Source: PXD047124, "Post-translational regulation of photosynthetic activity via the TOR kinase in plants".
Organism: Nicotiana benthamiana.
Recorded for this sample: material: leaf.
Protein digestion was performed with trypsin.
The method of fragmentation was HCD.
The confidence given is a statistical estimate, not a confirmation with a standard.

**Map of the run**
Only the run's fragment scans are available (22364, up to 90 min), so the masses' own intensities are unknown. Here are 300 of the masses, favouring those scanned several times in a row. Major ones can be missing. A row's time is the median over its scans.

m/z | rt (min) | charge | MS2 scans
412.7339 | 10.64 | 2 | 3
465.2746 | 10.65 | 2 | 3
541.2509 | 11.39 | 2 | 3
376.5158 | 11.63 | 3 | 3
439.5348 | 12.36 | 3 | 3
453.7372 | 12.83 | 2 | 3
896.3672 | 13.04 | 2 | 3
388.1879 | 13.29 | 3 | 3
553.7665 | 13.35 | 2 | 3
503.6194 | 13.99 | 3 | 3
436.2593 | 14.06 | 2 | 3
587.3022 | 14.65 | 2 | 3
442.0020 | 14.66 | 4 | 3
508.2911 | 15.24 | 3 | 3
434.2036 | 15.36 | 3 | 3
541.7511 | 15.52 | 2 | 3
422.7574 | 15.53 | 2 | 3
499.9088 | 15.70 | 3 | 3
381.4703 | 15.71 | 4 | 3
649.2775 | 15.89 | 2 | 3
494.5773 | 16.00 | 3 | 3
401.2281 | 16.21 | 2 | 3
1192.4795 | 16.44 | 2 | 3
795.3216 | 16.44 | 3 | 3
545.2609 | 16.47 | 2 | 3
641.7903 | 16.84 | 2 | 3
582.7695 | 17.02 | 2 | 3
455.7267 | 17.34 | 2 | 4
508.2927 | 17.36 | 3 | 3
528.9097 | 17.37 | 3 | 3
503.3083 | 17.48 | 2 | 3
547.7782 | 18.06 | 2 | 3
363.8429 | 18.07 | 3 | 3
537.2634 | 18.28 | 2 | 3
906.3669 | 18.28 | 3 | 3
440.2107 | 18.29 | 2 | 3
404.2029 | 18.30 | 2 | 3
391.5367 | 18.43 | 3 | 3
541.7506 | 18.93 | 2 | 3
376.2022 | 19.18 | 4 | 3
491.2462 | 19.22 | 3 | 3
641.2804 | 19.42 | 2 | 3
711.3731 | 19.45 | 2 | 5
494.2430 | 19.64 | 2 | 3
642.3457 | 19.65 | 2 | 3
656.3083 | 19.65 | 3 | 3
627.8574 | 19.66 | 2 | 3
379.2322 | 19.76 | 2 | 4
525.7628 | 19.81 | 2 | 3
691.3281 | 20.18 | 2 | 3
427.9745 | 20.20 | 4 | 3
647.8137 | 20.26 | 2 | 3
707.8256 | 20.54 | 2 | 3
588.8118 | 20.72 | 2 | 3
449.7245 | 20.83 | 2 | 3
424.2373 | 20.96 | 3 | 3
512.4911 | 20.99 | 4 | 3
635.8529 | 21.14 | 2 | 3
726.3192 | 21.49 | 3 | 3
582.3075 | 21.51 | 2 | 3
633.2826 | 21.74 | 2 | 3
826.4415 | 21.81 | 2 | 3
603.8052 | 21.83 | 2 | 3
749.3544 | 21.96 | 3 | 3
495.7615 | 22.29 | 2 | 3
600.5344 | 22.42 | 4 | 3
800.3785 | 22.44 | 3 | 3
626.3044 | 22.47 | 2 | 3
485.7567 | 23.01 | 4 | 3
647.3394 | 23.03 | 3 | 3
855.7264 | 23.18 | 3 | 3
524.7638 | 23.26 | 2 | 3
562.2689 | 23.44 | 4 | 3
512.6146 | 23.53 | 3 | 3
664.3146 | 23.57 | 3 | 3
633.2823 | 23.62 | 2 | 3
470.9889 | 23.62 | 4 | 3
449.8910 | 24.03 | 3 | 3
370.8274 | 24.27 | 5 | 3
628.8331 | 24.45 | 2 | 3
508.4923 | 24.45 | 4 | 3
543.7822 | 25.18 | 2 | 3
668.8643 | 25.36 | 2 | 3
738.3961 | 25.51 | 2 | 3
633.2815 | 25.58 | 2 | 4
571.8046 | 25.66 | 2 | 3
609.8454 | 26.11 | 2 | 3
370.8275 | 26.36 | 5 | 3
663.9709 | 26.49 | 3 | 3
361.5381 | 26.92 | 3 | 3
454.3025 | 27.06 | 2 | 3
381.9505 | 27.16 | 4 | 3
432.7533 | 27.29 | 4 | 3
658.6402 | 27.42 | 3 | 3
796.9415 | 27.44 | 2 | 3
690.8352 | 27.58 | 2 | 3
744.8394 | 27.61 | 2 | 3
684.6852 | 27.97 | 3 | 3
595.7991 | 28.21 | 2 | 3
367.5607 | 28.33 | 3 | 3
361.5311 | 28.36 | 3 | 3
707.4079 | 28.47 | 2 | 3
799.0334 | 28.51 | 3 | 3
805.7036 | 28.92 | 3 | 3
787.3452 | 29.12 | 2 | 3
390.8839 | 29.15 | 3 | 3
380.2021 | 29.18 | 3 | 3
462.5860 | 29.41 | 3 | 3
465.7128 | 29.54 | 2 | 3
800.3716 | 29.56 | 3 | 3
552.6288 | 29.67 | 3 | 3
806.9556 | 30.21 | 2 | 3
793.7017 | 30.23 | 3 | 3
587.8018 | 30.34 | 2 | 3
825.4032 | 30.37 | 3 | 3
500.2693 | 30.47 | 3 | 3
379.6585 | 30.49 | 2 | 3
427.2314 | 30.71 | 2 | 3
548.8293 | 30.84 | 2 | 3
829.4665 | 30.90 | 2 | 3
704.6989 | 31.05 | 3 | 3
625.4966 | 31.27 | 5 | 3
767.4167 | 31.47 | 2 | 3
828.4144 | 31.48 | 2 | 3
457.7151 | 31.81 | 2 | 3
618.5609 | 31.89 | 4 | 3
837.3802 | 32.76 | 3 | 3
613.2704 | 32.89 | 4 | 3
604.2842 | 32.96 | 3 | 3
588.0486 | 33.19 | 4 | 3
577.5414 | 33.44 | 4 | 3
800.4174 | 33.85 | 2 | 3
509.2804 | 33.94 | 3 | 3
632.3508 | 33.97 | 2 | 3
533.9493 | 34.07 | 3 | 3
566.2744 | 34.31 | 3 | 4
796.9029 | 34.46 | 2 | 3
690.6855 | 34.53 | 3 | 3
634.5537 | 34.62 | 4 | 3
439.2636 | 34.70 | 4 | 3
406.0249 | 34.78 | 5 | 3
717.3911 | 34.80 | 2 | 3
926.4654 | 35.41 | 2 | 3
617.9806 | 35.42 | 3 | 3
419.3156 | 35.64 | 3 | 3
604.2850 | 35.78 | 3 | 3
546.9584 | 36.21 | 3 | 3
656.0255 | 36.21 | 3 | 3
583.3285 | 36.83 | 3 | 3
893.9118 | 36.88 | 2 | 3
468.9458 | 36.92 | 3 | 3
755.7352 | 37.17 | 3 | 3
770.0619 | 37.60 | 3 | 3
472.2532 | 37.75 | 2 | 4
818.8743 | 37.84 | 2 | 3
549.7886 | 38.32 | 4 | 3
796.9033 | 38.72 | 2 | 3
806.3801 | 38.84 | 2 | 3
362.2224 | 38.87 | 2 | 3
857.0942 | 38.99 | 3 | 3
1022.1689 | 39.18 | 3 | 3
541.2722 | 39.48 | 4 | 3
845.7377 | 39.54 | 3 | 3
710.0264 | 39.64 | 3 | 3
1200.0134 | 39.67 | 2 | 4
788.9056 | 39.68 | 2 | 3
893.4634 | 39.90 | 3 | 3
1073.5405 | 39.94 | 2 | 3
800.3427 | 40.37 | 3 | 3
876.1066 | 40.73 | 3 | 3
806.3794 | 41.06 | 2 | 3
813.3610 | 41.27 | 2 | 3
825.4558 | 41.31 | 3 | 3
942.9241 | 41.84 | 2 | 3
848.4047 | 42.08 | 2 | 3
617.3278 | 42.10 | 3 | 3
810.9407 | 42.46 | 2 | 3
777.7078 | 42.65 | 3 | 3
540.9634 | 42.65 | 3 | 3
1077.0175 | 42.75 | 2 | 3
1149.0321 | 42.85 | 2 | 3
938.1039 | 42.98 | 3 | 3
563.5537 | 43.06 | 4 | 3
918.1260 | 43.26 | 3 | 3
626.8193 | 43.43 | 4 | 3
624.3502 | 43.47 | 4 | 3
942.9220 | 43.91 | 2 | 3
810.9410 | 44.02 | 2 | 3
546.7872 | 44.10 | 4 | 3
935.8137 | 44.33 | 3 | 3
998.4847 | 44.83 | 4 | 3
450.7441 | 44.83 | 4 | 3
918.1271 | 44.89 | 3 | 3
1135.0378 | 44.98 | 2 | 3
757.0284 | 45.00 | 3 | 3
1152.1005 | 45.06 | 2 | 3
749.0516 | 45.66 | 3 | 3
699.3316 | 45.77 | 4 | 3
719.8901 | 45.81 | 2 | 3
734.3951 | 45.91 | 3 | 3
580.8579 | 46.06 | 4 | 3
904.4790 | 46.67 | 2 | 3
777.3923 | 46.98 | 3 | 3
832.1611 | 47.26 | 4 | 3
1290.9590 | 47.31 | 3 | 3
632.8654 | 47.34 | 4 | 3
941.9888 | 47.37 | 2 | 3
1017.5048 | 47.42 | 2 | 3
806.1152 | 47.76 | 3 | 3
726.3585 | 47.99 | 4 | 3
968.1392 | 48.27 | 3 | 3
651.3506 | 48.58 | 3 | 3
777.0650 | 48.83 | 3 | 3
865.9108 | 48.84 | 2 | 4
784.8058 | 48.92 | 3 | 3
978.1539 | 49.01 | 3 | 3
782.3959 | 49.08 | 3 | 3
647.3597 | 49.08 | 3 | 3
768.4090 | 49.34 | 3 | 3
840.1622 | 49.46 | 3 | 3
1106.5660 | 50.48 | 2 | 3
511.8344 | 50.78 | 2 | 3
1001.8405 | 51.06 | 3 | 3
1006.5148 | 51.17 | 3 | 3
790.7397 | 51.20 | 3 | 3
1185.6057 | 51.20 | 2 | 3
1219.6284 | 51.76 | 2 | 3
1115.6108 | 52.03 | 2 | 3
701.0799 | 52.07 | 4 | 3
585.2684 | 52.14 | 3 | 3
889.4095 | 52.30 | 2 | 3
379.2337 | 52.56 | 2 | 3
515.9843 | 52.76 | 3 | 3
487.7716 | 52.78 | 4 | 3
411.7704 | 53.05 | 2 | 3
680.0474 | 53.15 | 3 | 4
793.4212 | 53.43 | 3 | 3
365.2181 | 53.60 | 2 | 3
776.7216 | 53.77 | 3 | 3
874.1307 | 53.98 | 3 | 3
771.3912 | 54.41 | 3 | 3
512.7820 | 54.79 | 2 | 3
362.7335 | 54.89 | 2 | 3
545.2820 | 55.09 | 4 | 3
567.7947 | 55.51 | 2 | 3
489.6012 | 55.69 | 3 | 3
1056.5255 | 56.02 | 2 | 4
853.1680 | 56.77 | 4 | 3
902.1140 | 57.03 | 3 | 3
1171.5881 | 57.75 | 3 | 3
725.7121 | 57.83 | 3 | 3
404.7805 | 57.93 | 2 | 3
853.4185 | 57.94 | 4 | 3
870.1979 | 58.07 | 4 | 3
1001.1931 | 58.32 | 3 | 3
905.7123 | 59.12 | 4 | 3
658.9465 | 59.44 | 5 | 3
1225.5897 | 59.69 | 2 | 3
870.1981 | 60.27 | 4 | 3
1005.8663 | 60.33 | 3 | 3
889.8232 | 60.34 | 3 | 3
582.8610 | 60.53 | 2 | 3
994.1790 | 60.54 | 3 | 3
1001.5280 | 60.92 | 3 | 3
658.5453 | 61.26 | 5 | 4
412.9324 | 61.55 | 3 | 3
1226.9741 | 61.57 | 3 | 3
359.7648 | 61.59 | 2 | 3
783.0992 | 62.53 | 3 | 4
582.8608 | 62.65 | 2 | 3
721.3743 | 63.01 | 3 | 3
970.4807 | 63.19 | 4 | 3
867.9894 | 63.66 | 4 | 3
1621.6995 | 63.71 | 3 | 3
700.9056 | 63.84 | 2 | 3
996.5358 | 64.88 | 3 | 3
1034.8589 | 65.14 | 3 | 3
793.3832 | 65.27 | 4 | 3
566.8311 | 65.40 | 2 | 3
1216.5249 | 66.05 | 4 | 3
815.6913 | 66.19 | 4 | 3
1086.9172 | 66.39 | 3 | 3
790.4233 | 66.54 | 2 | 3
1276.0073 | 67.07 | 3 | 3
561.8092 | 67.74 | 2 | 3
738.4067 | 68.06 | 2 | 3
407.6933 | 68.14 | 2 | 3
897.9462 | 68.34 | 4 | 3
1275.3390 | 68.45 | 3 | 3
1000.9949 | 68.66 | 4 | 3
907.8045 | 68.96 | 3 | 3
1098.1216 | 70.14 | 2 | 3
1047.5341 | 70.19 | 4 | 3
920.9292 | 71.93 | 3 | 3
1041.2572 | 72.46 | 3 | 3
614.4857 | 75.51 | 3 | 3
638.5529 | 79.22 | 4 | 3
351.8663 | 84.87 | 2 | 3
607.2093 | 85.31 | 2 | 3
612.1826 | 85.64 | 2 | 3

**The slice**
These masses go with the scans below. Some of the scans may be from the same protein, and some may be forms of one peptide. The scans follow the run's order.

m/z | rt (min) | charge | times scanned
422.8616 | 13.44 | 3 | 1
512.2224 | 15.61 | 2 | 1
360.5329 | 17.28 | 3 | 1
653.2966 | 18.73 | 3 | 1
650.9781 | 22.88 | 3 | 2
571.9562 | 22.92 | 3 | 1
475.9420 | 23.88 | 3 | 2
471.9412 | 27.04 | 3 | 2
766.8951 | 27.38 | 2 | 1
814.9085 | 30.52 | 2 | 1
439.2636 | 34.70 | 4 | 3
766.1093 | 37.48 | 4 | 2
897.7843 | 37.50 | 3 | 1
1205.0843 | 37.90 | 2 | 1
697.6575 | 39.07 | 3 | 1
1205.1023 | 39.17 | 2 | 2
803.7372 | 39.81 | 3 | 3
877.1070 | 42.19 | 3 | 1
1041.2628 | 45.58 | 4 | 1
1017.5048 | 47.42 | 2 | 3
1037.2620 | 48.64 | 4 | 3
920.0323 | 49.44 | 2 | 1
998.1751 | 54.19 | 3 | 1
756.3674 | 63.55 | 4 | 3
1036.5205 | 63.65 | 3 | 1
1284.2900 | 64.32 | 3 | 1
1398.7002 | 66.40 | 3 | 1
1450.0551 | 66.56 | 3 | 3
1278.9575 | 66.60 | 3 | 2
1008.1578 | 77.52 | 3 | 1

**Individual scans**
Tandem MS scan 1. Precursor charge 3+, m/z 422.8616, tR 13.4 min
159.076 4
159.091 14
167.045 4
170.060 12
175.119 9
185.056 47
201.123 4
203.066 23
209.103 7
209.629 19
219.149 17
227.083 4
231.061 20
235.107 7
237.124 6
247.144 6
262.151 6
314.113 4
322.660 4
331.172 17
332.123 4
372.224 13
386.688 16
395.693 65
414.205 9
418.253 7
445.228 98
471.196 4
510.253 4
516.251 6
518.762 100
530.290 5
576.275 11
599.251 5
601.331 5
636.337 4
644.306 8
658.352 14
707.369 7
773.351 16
Fragment assignments: y1 +R = 175.119, y2 +S = 262.151, y3 +R = 418.253, y3++ = 209.629, y5++ +QD = 331.172, y6++ +E = 395.693, y7++ +V = 445.228, y8++ +F = 518.762, y9++ +D = 576.275, b2 +DD = 231.061, y4-NH3 = 516.251, y5-NH3 = 644.306, y5-NH3++ = 322.660, y6-NH3 = 773.351, y6-H2O++ = 386.688, y8-NH3++ = 510.253, a2 = 203.066, int(FV-CO) = 219.149, int(FV) = 247.144
Possible peptides:
1) DDFVEQDRSR 0.99

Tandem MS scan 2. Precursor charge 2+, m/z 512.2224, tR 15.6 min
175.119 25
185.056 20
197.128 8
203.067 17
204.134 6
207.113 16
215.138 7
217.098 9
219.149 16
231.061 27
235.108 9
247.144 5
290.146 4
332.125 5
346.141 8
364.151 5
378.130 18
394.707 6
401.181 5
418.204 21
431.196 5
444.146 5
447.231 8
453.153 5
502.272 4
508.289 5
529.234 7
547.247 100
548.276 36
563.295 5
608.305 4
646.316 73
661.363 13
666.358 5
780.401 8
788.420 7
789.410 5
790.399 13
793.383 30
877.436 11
Fragment assignments: y1 +R = 175.119, y2 +D = 290.146, y3 +Q = 418.204, y4 +E = 547.247, y5 +V = 646.316, y6 +F = 793.383, b2 +DD = 231.061, b3 +F = 378.130, y3-NH3 = 401.181, y4-H2O = 529.234, a2 = 203.067, int(FV-CO) = 219.149, int(FV) = 247.144
Possible peptides:
1) DDFVEQDR 0.99

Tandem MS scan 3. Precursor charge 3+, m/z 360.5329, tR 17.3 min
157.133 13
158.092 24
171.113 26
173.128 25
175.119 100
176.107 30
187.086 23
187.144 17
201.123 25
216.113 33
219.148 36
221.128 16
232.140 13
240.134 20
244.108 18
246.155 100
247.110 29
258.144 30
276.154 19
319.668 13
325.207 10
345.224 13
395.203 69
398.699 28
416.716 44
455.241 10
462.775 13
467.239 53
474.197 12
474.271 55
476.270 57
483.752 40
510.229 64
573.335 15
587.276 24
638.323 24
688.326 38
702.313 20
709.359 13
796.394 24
Fragment assignments: y1 +R = 175.119, y2 +G = 232.140, y3 +Y = 395.203, y4 +N[Deamidated] = 510.229, y5 +K = 638.323, y5++ = 319.668, y6 +A = 709.359, y7 +S = 796.394, y7++ = 398.699, y8++ +L = 455.241, y9++ +G = 483.752, b2 +LG = 171.113, y1-NH3 = 158.092, int(GLS-H2O) = 240.134, int(GLS) = 258.144
Possible peptides:
1) LGLSAKN[Deamidated]YGR 0.99

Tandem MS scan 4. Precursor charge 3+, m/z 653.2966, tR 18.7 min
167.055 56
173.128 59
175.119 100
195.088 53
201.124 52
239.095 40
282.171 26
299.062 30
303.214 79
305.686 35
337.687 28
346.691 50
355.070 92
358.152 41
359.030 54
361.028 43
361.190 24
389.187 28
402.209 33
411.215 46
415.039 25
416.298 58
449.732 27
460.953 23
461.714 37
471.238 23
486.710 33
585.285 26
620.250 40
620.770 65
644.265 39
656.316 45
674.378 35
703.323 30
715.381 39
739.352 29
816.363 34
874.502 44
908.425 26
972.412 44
Fragment assignments: y1 +R = 175.119, y2 +K = 303.214, y3 +I = 416.298, y4++ +M[Oxidation] = 282.171, y5++ +E = 346.691, y6++ +E = 411.215, y7 +C[Trioxidation] = 972.412, y7++ = 486.710, b2 +GH = 195.088, b3 +Y = 358.152, b4 +L = 471.238, b5 +N = 585.285, b6 +A = 656.316, y5-H2O++ = 337.687, y6-H2O++ = 402.209, b7-H2O = 739.352
Possible peptides:
1) GHYLNATAGTC[Trioxidation]EEM[Oxidation]IKR 0.85
2) something unlisted 0.15

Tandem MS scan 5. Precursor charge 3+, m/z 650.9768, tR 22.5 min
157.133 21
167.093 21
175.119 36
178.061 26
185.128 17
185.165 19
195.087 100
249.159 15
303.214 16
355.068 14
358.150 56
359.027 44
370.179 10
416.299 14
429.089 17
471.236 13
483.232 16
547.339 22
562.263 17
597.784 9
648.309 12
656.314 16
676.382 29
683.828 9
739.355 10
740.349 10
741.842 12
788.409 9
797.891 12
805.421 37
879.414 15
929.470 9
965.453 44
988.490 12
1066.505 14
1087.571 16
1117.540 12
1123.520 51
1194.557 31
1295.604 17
Compared with scan 4, this peptide measures about 6.96 Da lighter. Shared peaks include that scan's b2, b3, b4, b6, y1, y2 and y3. Shifted by that mass, divided by the ion's charge: that scan's y7 to 965.453, y7++ to 483.232.
Fragment assignments: y1 +R = 175.119, y2 +K = 303.214, y3 +I = 416.299, y4 +M = 547.339, y5 +E = 676.382, y6 +E = 805.421, y7 +C[Carbamidomethyl] = 965.453, y7++ = 483.232, y8 +T = 1066.505, y9 +G = 1123.520, y9++ = 562.263, y10 +A = 1194.557, y10++ = 597.784, y11 +T = 1295.604, y11++ = 648.309, y12++ +A = 683.828, b2 +GH = 195.087, b3 +Y = 358.150, b4 +L = 471.236, b6 +NA = 656.314, b7-H2O = 739.355, b7-H2O++ = 370.179, a2 = 167.093
Possible peptides:
1) GHYLNATAGTC[Carbamidomethyl]EEMIKR 0.99

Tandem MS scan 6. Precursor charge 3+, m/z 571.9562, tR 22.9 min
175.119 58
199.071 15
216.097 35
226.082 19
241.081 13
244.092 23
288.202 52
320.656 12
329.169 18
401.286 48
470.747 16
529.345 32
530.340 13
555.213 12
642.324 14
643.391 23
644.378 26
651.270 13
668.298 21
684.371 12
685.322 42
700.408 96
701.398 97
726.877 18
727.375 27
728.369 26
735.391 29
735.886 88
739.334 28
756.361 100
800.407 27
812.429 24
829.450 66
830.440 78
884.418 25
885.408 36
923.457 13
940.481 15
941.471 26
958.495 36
Fragment assignments: y1 +R = 175.119, y2 +I = 288.202, y3 +I = 401.286, y5 +NE = 644.378, y6 +G = 701.398, y7 +E = 830.440, y8 +Q = 958.495, y13++ = 735.886, y14++ +E = 800.407, b2 +NE = 244.092, b6 = 685.322, b7 +A = 756.361, b8 +Q = 884.418, y6-NH3 = 684.371, y7-H2O = 812.429, y8-H2O = 940.481, y8-NH3 = 941.471, y8-H2O++ = 470.747, y13-H2O++ = 726.877, y13-NH3++ = 727.375, b2-H2O = 226.082, b5-NH3 = 555.213, b6-NH3 = 668.298, b7-NH3 = 739.334, a2 = 216.097, a7 = 728.369
Possible peptides:
1) NEGRDLAQEGNEIIR 0.99

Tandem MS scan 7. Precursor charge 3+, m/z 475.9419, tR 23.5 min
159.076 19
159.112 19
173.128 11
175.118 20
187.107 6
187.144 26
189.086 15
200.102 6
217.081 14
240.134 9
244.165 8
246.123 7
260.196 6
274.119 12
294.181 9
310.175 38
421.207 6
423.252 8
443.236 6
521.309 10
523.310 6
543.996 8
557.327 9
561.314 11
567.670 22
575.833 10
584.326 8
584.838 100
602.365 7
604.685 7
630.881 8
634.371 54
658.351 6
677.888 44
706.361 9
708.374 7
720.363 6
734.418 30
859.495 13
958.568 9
Fragment assignments: y2 +YK = 310.175, y10++ = 584.838, y11++ +V = 634.371, y11+++ = 423.252, y12++ +S = 677.888, b2 +AS = 159.076, b9 = 859.495, y3-H2O = 421.207, y10-H2O++ = 575.833, b3-H2O = 240.134, int(SV-CO) = 159.112, int(SV) = 187.107
Possible peptides:
1) ASVGFK[Trimethyl]AGVKEYK 0.30
2) ASVGFKAGVK[Trimethyl]EYK 0.05
3) something unlisted 0.65
The site of the modification is ambiguous.

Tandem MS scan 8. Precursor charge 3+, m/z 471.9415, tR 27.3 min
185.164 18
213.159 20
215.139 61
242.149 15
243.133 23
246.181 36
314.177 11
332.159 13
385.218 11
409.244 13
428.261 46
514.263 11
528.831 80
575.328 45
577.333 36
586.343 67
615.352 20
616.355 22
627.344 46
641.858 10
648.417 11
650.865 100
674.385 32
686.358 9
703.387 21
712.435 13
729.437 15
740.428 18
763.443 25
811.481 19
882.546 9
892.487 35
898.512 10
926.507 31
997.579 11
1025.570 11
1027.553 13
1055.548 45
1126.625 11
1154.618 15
Fragment assignments: y2 +VK = 246.181, y3 +Y = 409.244, y5 +PA = 577.333, y6 +P = 674.385, y9++ +LRI = 528.831, y10++ +D = 586.343, y11++ +E = 650.865, b2 +LE = 243.133, b5 +DLR = 627.344, b5++ = 314.177, b6 +I = 740.428, y11-H2O++ = 641.858, a2 = 215.139, a6 = 712.435, int(PAY) = 332.159, int(DLR) = 385.218, int(EDLR) = 514.263
Possible peptides:
1) LEDLRIPPAYVK 0.99

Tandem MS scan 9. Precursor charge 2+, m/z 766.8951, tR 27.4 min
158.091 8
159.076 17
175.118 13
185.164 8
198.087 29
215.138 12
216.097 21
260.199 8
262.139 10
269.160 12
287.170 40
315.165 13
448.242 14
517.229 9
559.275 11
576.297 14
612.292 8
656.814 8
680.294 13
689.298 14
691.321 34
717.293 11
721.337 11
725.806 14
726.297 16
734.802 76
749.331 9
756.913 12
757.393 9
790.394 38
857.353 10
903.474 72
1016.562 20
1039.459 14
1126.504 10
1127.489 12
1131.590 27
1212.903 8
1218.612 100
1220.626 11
Fragment assignments: y2 +DK = 262.139, y4 +SV = 448.242, y5 +Q = 576.297, y6 +D = 691.321, y7 +V = 790.394, y8 +L = 903.474, y9 +I = 1016.562, y10 +D = 1131.590, y11 +S = 1218.612, b2 +AS = 159.076, b3 +G = 216.097, b4 +V = 315.165, b6 +SD = 517.229, y5-NH3 = 559.275, b3-H2O = 198.087, b7-H2O = 612.292, a4 = 287.170
Possible peptides:
1) ASGVSDILVDQSVDK 0.99

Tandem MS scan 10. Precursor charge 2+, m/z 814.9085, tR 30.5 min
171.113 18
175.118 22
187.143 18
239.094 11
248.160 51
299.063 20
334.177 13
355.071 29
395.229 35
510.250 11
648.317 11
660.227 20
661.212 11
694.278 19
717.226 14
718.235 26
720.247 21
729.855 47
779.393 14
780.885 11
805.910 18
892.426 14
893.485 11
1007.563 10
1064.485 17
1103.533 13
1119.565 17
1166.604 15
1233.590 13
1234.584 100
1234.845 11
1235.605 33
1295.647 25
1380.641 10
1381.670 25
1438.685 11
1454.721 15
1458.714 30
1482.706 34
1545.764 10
Fragment assignments: y2 +TK = 248.160, y3 +F = 395.229, y4 +D = 510.250, y8 = 893.485, y10 +C[Carbamidomethyl]L = 1166.604, y11 +E = 1295.647, y11++ = 648.317, y12 +Y = 1458.714, y12++ = 729.855, y13++ +V = 779.393, b2 +AV = 171.113, b3 +Y = 334.177, b7 = 892.426, b10 +GGL = 1119.565, b11 +D = 1234.584, b12 +F = 1381.670, b13 +T = 1482.706, precursor-H2O++ = 805.910
Possible peptides:
1) AVYEC[Carbamidomethyl]LRGGLDFTK 0.99

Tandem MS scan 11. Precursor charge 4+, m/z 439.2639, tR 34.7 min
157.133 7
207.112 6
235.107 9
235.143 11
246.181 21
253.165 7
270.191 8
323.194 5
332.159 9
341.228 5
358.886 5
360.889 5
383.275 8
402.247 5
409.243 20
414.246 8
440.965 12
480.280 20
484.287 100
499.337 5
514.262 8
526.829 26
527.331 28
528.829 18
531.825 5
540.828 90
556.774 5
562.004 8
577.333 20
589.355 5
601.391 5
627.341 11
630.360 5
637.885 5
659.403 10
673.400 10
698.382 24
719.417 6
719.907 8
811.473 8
Relative to scan 8, this peptide measures about 340.22 Da heavier. Shared peaks include scan 8's y2, y3, y5 and y9++. Moved by the same mass, divided by the ion's charge: scan 8's b5++ to 484.287 (b8++ here).
Fragment assignments: y2 +VK = 246.181, y3 +Y = 409.243, y4 +A = 480.280, y5 +P = 577.333, y9++ = 528.829, b3 +ALR = 341.228, b6 +LED = 698.382, b7 +L = 811.473, b8++ +R = 484.287, b8+++ = 323.194, b9++ +I = 540.828, b9+++ = 360.889, b10++ +P = 589.355, b11++ +P = 637.885, b12++ +A = 673.400, b9-H2O++ = 531.825, a2 = 157.133, int(AY-CO) = 207.112, int(AY) = 235.107, int(LR) = 270.191, int(PAY) = 332.159, int(LRL) = 383.275, int(RLED) = 514.262
Possible peptides:
1) ALRLEDLRIPPAYVK 0.99

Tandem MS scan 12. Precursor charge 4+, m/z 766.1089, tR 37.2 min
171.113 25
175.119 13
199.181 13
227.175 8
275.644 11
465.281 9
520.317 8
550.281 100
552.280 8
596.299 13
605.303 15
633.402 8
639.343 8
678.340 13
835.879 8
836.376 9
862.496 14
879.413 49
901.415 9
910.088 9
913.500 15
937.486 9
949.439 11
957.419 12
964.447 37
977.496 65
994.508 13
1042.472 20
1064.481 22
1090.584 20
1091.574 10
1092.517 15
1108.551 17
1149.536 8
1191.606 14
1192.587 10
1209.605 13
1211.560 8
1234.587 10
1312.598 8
Fragment assignments: y1 +R = 175.119, y4 +PFM = 550.281, y4++ = 275.644, y5 +Q = 678.340, y7 +NS = 879.413, y9 +NV = 1092.517, y23+++ = 910.088, y24+++ +Y = 964.447, b2 +AV = 171.113, b11 = 1234.587, b18++ = 1042.472
Possible peptides:
1) AVYEC[Carbamidomethyl]LRGGLDFTKDDENVNSQPFMR 0.90

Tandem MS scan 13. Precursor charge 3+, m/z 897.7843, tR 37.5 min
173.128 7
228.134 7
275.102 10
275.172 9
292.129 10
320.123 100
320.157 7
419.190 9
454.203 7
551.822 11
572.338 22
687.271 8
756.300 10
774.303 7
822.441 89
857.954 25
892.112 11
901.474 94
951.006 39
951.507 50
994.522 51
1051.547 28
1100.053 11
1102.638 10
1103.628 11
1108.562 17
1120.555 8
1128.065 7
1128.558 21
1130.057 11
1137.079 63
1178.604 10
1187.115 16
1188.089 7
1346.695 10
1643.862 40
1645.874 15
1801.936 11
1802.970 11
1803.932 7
Fragment assignments: y3 +GAK = 275.172, y6 +PSL = 572.338, y10 = 1102.638, y10++ = 551.822, y12 +ED = 1346.695, y15 +PSI = 1643.862, y15++ = 822.441, y16++ +A = 857.954, y17 +S = 1801.936, y17++ = 901.474, y18++ +V = 951.006, y19++ +S = 994.522, y20++ +N = 1051.547, y21++ +N = 1108.562, y22++ +G = 1137.079, b3 +DGF = 320.123, b4 +V = 419.190, y21-NH3++ = 1100.053, y22-H2O++ = 1128.065, y22-NH3++ = 1128.558, b7-NH3 = 687.271, b8-NH3 = 774.303, a3 = 292.129, precursor-NH3+++ = 892.112, y18++ 13C = 951.507
Possible peptides:
1) DGFVGNNSVSAPSIEDVRQFPSLGAK 0.99

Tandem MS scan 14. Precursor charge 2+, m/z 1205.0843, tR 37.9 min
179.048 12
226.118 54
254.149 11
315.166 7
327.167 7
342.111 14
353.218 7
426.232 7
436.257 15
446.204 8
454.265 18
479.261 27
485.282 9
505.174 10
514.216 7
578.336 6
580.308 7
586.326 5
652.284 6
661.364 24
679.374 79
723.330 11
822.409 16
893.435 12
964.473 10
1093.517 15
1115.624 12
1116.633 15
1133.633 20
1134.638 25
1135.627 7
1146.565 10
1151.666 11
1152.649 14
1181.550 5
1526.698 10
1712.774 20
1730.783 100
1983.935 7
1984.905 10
Fragment assignments: y18 = 1730.783, y21 +PGV = 1983.935, b4 = 426.232, b6 +PG = 580.308, b7 +V = 679.374, y4-H2O = 446.204, y18-H2O = 1712.774, b7-H2O = 661.364, int(PGV) = 254.149, int(TPQ) = 327.167, int(PQPGV) = 479.261
Possible peptides:
1) VTPQPGVPPEEAGAAVAAESSTGTW 0.60
2) something unlisted 0.40

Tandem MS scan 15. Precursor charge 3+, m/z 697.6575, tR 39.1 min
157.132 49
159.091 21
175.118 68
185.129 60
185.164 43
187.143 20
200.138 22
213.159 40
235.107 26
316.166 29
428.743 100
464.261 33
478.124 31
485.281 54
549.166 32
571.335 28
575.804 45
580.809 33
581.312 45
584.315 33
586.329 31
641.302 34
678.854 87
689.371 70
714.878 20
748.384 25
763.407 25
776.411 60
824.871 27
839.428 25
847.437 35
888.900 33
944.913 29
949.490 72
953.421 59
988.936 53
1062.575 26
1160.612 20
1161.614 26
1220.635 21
Fragment assignments: y5 = 641.302, y13++ = 824.871, y14++ +Q = 888.900, y15++ +E = 953.421, y16++ +A = 988.936, b2 +LA = 185.129, y15-NH3++ = 944.913, a2 = 157.132
Possible peptides:
1) LAEQAERYEEMVSFMEK selected as M+1 0.90

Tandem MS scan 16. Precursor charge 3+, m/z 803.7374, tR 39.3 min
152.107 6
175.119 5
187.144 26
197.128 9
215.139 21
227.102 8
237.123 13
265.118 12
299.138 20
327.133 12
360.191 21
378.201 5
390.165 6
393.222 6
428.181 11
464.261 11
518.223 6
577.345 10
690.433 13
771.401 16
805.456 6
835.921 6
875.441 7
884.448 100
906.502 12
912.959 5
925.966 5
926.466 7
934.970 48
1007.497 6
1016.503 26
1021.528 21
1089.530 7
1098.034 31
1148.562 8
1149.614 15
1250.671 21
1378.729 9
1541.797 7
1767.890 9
Fragment assignments: y1 +R = 175.119, y3 +AF = 393.222, y4 +A = 464.261, y5 +L = 577.345, y6 +I = 690.433, y7 +D = 805.456, y8 +T = 906.502, y9 +D = 1021.528, y10 +K = 1149.614, y11 +T = 1250.671, y12 +Q = 1378.729, y13 +Y = 1541.797, y13++ = 771.401, y14++ +E = 835.921, y15 +P = 1767.890, y15++ = 884.448, y16++ +T = 934.970, y17++ +Y = 1016.503, y18++ +Y = 1098.034, y19++ +T = 1148.562, b2 +LT = 215.139, b3 +Y = 378.201, y15-H2O++ = 875.441, y16-H2O++ = 925.966, y16-NH3++ = 926.466, y17-H2O++ = 1007.497, y18-NH3++ = 1089.530, b2-H2O = 197.128, b3-H2O = 360.191, a2 = 187.144, int(PE) = 227.102, int(TY-CO) = 237.123, int(TY) = 265.118, int(YY-CO) = 299.138, int(YY) = 327.133, int(PEY) = 390.165, int(TYY) = 428.181, int(PEYQ) = 518.223
Possible peptides:
1) LTYYTPEYQTKDTDILAAFR 0.99

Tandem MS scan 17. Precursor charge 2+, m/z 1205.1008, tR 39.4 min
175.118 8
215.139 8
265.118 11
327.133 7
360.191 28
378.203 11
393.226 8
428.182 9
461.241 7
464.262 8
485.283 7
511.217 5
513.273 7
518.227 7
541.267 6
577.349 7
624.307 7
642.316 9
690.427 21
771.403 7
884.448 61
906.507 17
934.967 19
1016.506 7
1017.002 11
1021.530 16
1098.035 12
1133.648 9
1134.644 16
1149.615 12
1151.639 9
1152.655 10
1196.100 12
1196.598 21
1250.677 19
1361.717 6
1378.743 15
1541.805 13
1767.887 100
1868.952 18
Same neutral mass as scan 16, in a different charge state and at about the same time. The peaks in common include scan 16's y12, y13, y13++, y15, y15++, y16++, y17++ and y18++.
Fragment assignments: y1 +R = 175.118, y3 +AF = 393.226, y4 +A = 464.262, y5 +L = 577.349, y6 +I = 690.427, y8 +TD = 906.507, y9 +D = 1021.530, y10 +K = 1149.615, y11 +T = 1250.677, y12 +Q = 1378.743, y13 +Y = 1541.805, y13++ = 771.403, y15 +PE = 1767.887, y15++ = 884.448, y16 +T = 1868.952, y16++ = 934.967, y17++ +Y = 1016.506, y18++ +Y = 1098.035, b2 +LT = 215.139, b3 +Y = 378.203, b4 +Y = 541.267, b5 +T = 642.316, y12-NH3 = 1361.717, b3-H2O = 360.191, b5-H2O = 624.307, a4 = 513.273, precursor-H2O++ = 1196.100, precursor-NH3++ = 1196.598, int(TY) = 265.118, int(YY) = 327.133, int(TYY) = 428.182, int(PEYQ) = 518.227, y17++ 13C = 1017.002
Possible peptides:
1) LTYYTPEYQTKDTDILAAFR 0.99

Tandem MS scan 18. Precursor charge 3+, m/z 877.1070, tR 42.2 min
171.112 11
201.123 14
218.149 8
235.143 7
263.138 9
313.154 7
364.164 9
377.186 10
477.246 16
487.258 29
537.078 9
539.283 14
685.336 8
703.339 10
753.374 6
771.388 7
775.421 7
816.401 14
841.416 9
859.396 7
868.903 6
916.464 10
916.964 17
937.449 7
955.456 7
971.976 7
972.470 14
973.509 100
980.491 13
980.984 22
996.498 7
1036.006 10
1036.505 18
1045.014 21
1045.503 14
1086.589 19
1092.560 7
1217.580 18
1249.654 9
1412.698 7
Fragment assignments: y3 +C[Carbamidomethyl]GK = 364.164, y4 +L = 477.246, y7 +NAL = 775.421, y9 +PT = 973.509, y9++ = 487.258, y10 +I = 1086.589, y11 +Y = 1249.654, y12 +Y = 1412.698, y13++ +E = 771.388, b2 +VY = 263.138, b3 +N = 377.186, b6 +PTQ = 703.339, b11 = 1217.580, y17-NH3++ = 955.456, b6-H2O = 685.336, a2 = 235.143, int(SL) = 201.123
Possible peptides:
1) VYNPTQSLANEYYIPTNALLC[Carbamidomethyl]GK 0.99

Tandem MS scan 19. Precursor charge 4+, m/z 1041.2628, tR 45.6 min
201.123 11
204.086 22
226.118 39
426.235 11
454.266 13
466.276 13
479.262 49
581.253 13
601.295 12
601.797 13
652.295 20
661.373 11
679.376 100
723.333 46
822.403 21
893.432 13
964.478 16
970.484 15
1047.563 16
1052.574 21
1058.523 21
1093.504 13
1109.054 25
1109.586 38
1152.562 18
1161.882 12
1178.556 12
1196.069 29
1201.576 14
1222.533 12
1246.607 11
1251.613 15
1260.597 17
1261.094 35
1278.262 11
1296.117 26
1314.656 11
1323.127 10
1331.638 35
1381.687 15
Fragment assignments: y3 +RYK = 466.276, y9 = 1052.574, y18++ = 1058.523, y19++ +T = 1109.054, y20++ +S = 1152.562, y21++ +S = 1196.069, y22++ +E = 1260.597, y23++ +A = 1296.117, y24++ +A = 1331.638, y33+++ = 1161.882, b2 +VT = 201.123, b4 +PQ = 426.235, b7 +PGV = 679.376, y11-NH3 = 1251.613, y16-H2O++ = 970.484, y24-NH3++ = 1323.127, b7-H2O = 661.373, int(PQ) = 226.118, int(PQPGV) = 479.262, int(PPEEAG) = 581.253, y22++ 13C = 1261.094
Possible peptides:
1) VTPQPGVPPEEAGAAVAAESSTGTWTTVW[Oxidation]TDGLTSLDRYK 0.20
2) VTPQPGVPPEEAGAAVAAESSTGTW[Oxidation]TTVWTDGLTSLDRYK 0.15
3) something unlisted 0.65
The site of the modification is ambiguous.

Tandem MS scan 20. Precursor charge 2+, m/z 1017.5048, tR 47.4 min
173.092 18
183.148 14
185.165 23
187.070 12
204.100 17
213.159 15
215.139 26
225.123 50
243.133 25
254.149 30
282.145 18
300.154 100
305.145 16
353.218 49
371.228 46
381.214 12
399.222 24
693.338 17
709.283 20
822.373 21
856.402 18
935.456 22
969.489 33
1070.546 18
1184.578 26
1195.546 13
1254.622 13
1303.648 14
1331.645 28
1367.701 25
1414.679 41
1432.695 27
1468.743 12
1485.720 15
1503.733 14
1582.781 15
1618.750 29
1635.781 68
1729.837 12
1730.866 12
Fragment assignments: y2 +AN = 204.100, y3 +T = 305.145, y11 = 1195.546, y15 = 1635.781, b2 +EL = 243.133, b3 +G = 300.154, b4 +V = 399.222, b11 = 1254.622, b12 +L = 1367.701, b13 +T = 1468.743, b15 +GG = 1582.781, b16 +F = 1729.837, y2-NH3 = 187.070, y15-NH3 = 1618.750, b2-H2O = 225.123, b3-H2O = 282.145, b4-H2O = 381.214, a2 = 215.139, a4 = 371.228, int(TA) = 173.092, int(IV-CO) = 185.165, int(IV) = 213.159, int(GVP) = 254.149, int(PIVMHD) = 693.338
Possible peptides:
1) ELGVPIVMHDYLTGGFTAN 0.99

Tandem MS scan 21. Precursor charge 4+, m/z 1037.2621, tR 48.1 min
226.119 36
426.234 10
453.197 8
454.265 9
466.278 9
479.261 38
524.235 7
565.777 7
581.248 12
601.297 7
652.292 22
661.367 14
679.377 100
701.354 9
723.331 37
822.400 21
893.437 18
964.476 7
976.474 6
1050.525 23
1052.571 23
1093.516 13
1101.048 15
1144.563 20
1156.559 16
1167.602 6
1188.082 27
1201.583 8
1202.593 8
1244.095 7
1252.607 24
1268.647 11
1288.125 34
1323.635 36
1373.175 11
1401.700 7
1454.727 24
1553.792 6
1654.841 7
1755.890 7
Fragment assignments: y3 +RYK = 466.278, y9 = 1052.571, y10 +D = 1167.602, y11 +T = 1268.647, y12 +W = 1454.727, y13 +V = 1553.792, y14 +T = 1654.841, y15 +T = 1755.890, y18++ +GTW = 1050.525, y19++ +T = 1101.048, y20++ +S = 1144.563, y21++ +S = 1188.082, y22++ +E = 1252.607, y23++ +A = 1288.125, y24++ +A = 1323.635, y25++ +V = 1373.175, y33+++ = 1156.559, b4 = 426.234, b7 +PGV = 679.377, b12 = 1202.593, b15 +GAA = 1401.700, y22-NH3++ = 1244.095, b7-H2O = 661.367, int(PQ) = 226.119, int(PPEE) = 453.197, int(PQPGV) = 479.261, int(PPEEA) = 524.235
Possible peptides:
1) VTPQPGVPPEEAGAAVAAESSTGTWTTVWTDGLTSLDRYK 0.90

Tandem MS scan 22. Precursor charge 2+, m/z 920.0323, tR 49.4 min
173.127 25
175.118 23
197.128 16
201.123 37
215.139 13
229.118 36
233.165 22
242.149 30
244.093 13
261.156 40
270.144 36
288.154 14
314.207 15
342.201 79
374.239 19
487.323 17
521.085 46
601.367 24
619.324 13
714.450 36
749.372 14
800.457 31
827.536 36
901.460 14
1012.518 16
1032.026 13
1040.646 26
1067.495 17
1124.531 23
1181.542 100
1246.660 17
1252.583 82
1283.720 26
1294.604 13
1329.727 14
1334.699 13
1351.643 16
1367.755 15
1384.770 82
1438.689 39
Fragment assignments: y2 +NK = 261.156, y3 +I = 374.239, y4 +L = 487.323, y5 +N = 601.367, y6 +L = 714.450, y7 +I = 827.536, y9 +NV = 1040.646, y11 +NE = 1283.720, y12 +T = 1384.770, b2 +LD = 229.118, b3 +L = 342.201, b9 = 1012.518, y12-NH3 = 1367.755, a2 = 201.123, a3 = 314.207, int(IT-H2O) = 197.128, int(IT) = 215.139, int(NE) = 244.093
Possible peptides:
1) LDLITNENVILNLINK 0.99

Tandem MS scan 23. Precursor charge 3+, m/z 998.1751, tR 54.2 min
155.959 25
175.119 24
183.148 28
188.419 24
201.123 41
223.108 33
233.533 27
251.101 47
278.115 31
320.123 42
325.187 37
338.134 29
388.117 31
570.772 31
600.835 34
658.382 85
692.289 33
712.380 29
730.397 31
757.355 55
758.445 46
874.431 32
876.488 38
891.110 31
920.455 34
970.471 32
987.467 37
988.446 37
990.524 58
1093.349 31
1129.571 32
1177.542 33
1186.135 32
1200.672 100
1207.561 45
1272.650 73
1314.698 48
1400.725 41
Fragment assignments: y6 = 658.382, y8 +FA = 876.488, y9 +N = 990.524, y11 +PL = 1200.672, y11++ = 600.835, y12 +N = 1314.698, b2 +SY = 251.101, b3 +S = 338.134, b9 = 987.467, b11 +GY = 1207.561, y2-NH3 = 201.123, y7-NH3 = 712.380, b3-H2O = 320.123, a2 = 223.108, int(NPL) = 325.187
Possible peptides:
1) SYSLPPNEVGYPGGIFNPLNFAPTLEAK 0.90

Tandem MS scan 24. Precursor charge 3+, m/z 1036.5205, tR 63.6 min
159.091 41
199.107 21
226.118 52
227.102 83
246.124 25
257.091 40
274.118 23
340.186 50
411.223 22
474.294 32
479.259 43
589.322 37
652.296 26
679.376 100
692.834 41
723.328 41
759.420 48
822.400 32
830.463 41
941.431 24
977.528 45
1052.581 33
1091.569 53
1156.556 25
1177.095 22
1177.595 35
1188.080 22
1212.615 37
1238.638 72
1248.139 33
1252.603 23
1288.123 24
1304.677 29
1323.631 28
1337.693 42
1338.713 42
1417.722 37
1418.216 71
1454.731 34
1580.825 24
Fragment assignments: y4 = 474.294, y5 +D = 589.322, y7 +AV = 759.420, y8 +A = 830.463, y9 +F = 977.528, y10 +N = 1091.569, y11 +F = 1238.638, y20++ = 1177.095, y21++ +A = 1212.615, y22++ +A = 1248.139, y23++ +L = 1304.677, y25++ +PE = 1417.722, b2 +WS = 274.118, a2 = 246.124, int(PEL) = 340.186, int(PELA) = 411.223, W immonium = 159.091, y20++ 13C = 1177.595, y25++ 13C = 1418.216
Possible peptides:
1) WSPELAAAC[Carbamidomethyl]EVWKEIVFNFAAVDVLDK 0.99

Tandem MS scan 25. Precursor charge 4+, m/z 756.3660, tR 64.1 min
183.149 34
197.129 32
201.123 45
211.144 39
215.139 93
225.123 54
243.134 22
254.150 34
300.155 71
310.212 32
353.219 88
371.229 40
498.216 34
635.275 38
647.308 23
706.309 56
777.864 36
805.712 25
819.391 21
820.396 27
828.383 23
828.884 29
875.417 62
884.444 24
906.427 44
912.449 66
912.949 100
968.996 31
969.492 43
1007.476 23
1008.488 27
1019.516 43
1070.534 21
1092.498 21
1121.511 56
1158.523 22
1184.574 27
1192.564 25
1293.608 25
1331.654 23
Against scan 20, this peptide measures about 988.44 Da heavier. Recurring here: that scan's b2 and b3. Shifted by that mass: scan 20's y2 to 1192.564 (y10 here), y3 to 1293.608 (y11 here).
Fragment assignments: y3 +YC[Carbamidomethyl]R = 498.216, y4 +H = 635.275, y5 +A = 706.309, y6 +L = 819.391, y7 +S = 906.427, y8 +T = 1007.476, y9 +N = 1121.511, y10 +A = 1192.564, y11 +T = 1293.608, y11++ = 647.308, y14++ +GGF = 777.864, y15++ +T = 828.383, y19++ = 1092.498, y23+++ = 875.417, b2 +EL = 243.134, b3 +G = 300.155, b19++ = 1008.488, b2-H2O = 225.123, a2 = 215.139, int(PI-CO) = 183.149, int(VP) = 197.129, int(SL) = 201.123, int(PI) = 211.144, int(GVP) = 254.150, int(VPI) = 310.212, y15++ 13C = 828.884
Possible peptides:
1) ELGVPIVMHDYLTGGFTANTSLAHYC[Carbamidomethyl]R 0.99

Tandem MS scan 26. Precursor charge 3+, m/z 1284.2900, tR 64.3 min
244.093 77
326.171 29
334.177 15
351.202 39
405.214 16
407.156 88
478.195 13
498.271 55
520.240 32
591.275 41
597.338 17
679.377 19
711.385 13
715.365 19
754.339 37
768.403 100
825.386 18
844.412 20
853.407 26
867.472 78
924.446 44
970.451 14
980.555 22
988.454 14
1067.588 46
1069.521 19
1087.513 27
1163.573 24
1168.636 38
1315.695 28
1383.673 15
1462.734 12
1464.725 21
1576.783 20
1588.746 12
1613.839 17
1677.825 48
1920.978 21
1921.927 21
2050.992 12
Fragment assignments: y3 +GFK = 351.202, y4 +F = 498.271, y5 +V = 597.338, y6 +N = 711.385, y7 +G = 768.403, y8 +V = 867.472, y9 +I = 980.555, y10 +S = 1067.588, y11 +T = 1168.636, y12 +F = 1315.695, y13 +M[Oxidation] = 1462.734, y14 +N = 1576.783, y15 +T = 1677.825, b2 +DQ = 244.093, b3 +Y = 407.156, b4 +I = 520.240, b5 +A = 591.275, b6 +Y = 754.339, b7 +V = 853.407, b8 +A = 924.446, b9 +Y = 1087.513, y3-NH3 = 334.177, y15-CH4SO = 1613.839, int(PLD) = 326.171, int(QYI) = 405.214, int(PLDLFE) = 715.365
Possible peptides:
1) DQYIAYVAYPLDLFEEGSVTNM[Oxidation]FTSIVGNVFGFK 0.99

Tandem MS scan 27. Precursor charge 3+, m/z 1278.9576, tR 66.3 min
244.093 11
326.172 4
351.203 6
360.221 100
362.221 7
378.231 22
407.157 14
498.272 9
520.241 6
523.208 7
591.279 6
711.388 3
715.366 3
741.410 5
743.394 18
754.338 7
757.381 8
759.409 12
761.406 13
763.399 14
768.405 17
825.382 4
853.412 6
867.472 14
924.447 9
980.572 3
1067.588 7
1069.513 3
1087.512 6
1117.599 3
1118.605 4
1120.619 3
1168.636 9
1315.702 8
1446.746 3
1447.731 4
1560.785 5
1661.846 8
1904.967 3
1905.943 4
Relative to scan 26, this peptide measures about 16.00 Da lighter. Recurring here: scan 26's y3, y4, y6, y7, y8, y10, y11 and y12. Moved by the same mass: scan 26's y13 to 1446.746, y14 to 1560.785, y15 to 1661.846.
Fragment assignments: y3 +GFK = 351.203, y4 +F = 498.272, y6 +NV = 711.388, y7 +G = 768.405, y8 +V = 867.472, y10 +SI = 1067.588, y11 +T = 1168.636, y12 +F = 1315.702, y13 +M = 1446.746, y14 +N = 1560.785, y15 +T = 1661.846, y18 +GSV = 1904.967, b2 +DQ = 244.093, b3 +Y = 407.157, b4 +I = 520.241, b5 +A = 591.279, b6 +Y = 754.338, b7 +V = 853.412, b8 +A = 924.447, b9 +Y = 1087.512, y13-NH3++ = 715.366, int(PLD) = 326.172
Possible peptides:
1) DQYIAYVAYPLDLFEEGSVTNMFTSIVGNVFGFK 0.99

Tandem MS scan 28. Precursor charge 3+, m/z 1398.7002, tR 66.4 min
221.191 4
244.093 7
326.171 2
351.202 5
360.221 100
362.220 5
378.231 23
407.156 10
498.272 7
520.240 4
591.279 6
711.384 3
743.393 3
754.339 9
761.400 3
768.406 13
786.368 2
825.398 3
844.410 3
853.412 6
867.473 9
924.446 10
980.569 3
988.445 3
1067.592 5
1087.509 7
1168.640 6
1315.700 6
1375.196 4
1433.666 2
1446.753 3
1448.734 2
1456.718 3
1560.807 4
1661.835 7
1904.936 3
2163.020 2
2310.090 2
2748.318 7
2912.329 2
Fragment assignments: b2 +DQ = 244.093, b3 +Y = 407.156, b4 +I = 520.240, b5 +A = 591.279, b6 +Y = 754.339, b7 +V = 853.412, b8 +A = 924.446, b9 +Y = 1087.509
Possible peptides:
1) DQYIAYVAYPLDLFEEGSVTNM[Oxidation]FTSIVGNVFGFKALR selected as M+3 0.50
2) something unlisted 0.50

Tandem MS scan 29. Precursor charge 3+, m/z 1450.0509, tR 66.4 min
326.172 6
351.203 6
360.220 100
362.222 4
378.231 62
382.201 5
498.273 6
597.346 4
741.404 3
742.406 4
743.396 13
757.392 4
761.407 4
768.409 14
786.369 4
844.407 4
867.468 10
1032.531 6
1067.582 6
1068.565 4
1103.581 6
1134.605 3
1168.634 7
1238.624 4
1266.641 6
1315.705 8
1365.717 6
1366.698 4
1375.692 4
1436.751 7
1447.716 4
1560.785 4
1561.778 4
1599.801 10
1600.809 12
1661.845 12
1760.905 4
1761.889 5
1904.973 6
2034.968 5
Fragment assignments: y3 +GFK = 351.203, y4 +F = 498.273, y5 +V = 597.346, y7 +GN = 768.409, y8 +V = 867.468, y10 +SI = 1067.582, y11 +T = 1168.634, y12 +F = 1315.705, y14 +NM = 1560.785, y15 +T = 1661.845, y16 +V = 1760.905, y18 +GS = 1904.973, b9 = 1032.531, b10 +A = 1103.581, b11 +Y = 1266.641, b12 +V = 1365.717, b13 +A = 1436.751, b14 +Y = 1599.801, y26-NH3++ = 1447.716, int(PLD) = 326.172, y14 13C = 1561.778, b14 13C = 1600.809
Possible peptides:
1) VVGEKDQYIAYVAYPLDLFEEGSVTNMFTSIVGNVFGFK selected as M+1 0.50
2) something unlisted 0.50

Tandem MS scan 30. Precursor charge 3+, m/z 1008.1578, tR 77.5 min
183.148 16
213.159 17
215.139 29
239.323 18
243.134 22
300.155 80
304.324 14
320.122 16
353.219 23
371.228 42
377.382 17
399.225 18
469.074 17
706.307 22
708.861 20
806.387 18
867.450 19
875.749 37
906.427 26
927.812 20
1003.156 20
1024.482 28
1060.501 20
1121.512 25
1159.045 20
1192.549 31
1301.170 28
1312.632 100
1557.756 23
The same neutral mass as scan 25, in a different charge state, but 13 min later. The peaks in common include scan 25's b2, b3, y5, y7, y9 and y10.
Fragment assignments: y5 = 706.307, y7 +SL = 906.427, y9 +NT = 1121.512, y10 +A = 1192.549, y23++ = 1312.632, b2 +EL = 243.134, b3 +G = 300.155, b4 +V = 399.225, a2 = 215.139, a4 = 371.228, int(IV) = 213.159
Possible peptides:
1) ELGVPIVMHDYLTGGFTANTSLAHYC[Carbamidomethyl]R 0.90

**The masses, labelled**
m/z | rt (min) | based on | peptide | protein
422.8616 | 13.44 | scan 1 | DDFVEQDRSR | rbcL
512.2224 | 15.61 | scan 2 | DDFVEQDR | rbcL
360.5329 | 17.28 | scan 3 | LGLSAKN[Deamidated]YGR | rbcL
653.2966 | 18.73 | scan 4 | GHYLNATAGTC[Trioxidation]EEM[Oxidation]IKR | rbcL
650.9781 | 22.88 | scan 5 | GHYLNATAGTC[Carbamidomethyl]EEMIKR | rbcL
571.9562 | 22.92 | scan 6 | NEGRDLAQEGNEIIR | rbcL
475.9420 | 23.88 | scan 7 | ASVGFK[Trimethyl]AGVKEYK (only a guess) | rbcL, if the peptide is right
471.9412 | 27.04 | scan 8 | LEDLRIPPAYVK | rbcL
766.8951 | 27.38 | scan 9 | ASGVSDILVDQSVDK | 6-phosphogluconate dehydrogenase, decarboxylating (A0A1U7W529)
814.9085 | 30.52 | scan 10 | AVYEC[Carbamidomethyl]LRGGLDFTK | rbcL
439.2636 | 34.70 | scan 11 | ALRLEDLRIPPAYVK | rbcL
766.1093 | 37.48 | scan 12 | AVYEC[Carbamidomethyl]LRGGLDFTKDDENVNSQPFMR | rbcL
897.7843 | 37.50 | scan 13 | DGFVGNNSVSAPSIEDVRQFPSLGAK | Plasminogen activator inhibitor 1 RNA-binding protein-like isoform X1 (A0A1U7W0P3)
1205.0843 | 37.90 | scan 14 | VTPQPGVPPEEAGAAVAAESSTGTW (uncertain) | rbcL, if the peptide is right
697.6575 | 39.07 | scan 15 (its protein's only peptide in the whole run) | LAEQAERYEEMVSFMEK selected as M+1 | 14-3-3-like protein B (O49995) (rests on one peptide)
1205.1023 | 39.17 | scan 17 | LTYYTPEYQTKDTDILAAFR | rbcL
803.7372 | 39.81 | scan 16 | LTYYTPEYQTKDTDILAAFR | rbcL
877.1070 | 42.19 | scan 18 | VYNPTQSLANEYYIPTNALLC[Carbamidomethyl]GK | L-ascorbate oxidase homolog (A0A1U7WAX9)
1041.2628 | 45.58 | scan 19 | VTPQPGVPPEEAGAAVAAESSTGTWTTVW[Oxidation]TDGLTSLDRYK (only a guess) | rbcL, if the peptide is right
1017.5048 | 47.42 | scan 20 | ELGVPIVMHDYLTGGFTAN | rbcL
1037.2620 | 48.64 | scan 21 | VTPQPGVPPEEAGAAVAAESSTGTWTTVWTDGLTSLDRYK | rbcL
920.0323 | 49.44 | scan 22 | LDLITNENVILNLINK | L-ascorbate oxidase homolog (A0A1U7WAX9)
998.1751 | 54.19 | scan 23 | SYSLPPNEVGYPGGIFNPLNFAPTLEAK | Chlorophyll a-b binding protein 4, chloroplastic-like (A0AC58TTK9)
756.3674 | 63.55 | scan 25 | ELGVPIVMHDYLTGGFTANTSLAHYC[Carbamidomethyl]R | rbcL
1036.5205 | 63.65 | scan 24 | WSPELAAAC[Carbamidomethyl]EVWKEIVFNFAAVDVLDK | rbcL
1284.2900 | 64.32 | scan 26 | DQYIAYVAYPLDLFEEGSVTNM[Oxidation]FTSIVGNVFGFK | rbcL
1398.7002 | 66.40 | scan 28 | DQYIAYVAYPLDLFEEGSVTNM[Oxidation]FTSIVGNVFGFKALR selected as M+3 (uncertain) | rbcL, if the peptide is right
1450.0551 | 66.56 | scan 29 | VVGEKDQYIAYVAYPLDLFEEGSVTNMFTSIVGNVFGFK selected as M+1 (uncertain) | rbcL, if the peptide is right
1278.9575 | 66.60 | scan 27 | DQYIAYVAYPLDLFEEGSVTNMFTSIVGNVFGFK | rbcL
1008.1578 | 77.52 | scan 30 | ELGVPIVMHDYLTGGFTANTSLAHYC[Carbamidomethyl]R | rbcL

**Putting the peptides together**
- Scans 1, 2, 3, 4, 5, 6, 8, 10, 11, 12, 16, 17, 20, 21, 24, 25, 26, 27 and 30: 15 peptides of Ribulose bisphosphate carboxylase large chain (rbcL, Q3C1J4, Nicotiana sylvestris). These scans cover residues 22-81, 95-128, 132-146, 178-213, 237-253, 259-285, 351-360, 432-446 and 451-477 of its 477 residues. Scans 7, 14, 19, 28 and 29 may belong here too.
- Scans 18 and 22: 2 peptides of L-ascorbate oxidase homolog (LOC104226777, A0A1U7WAX9, Nicotiana sylvestris). These scans cover residues 61-76 and 510-532 of its 538 residues.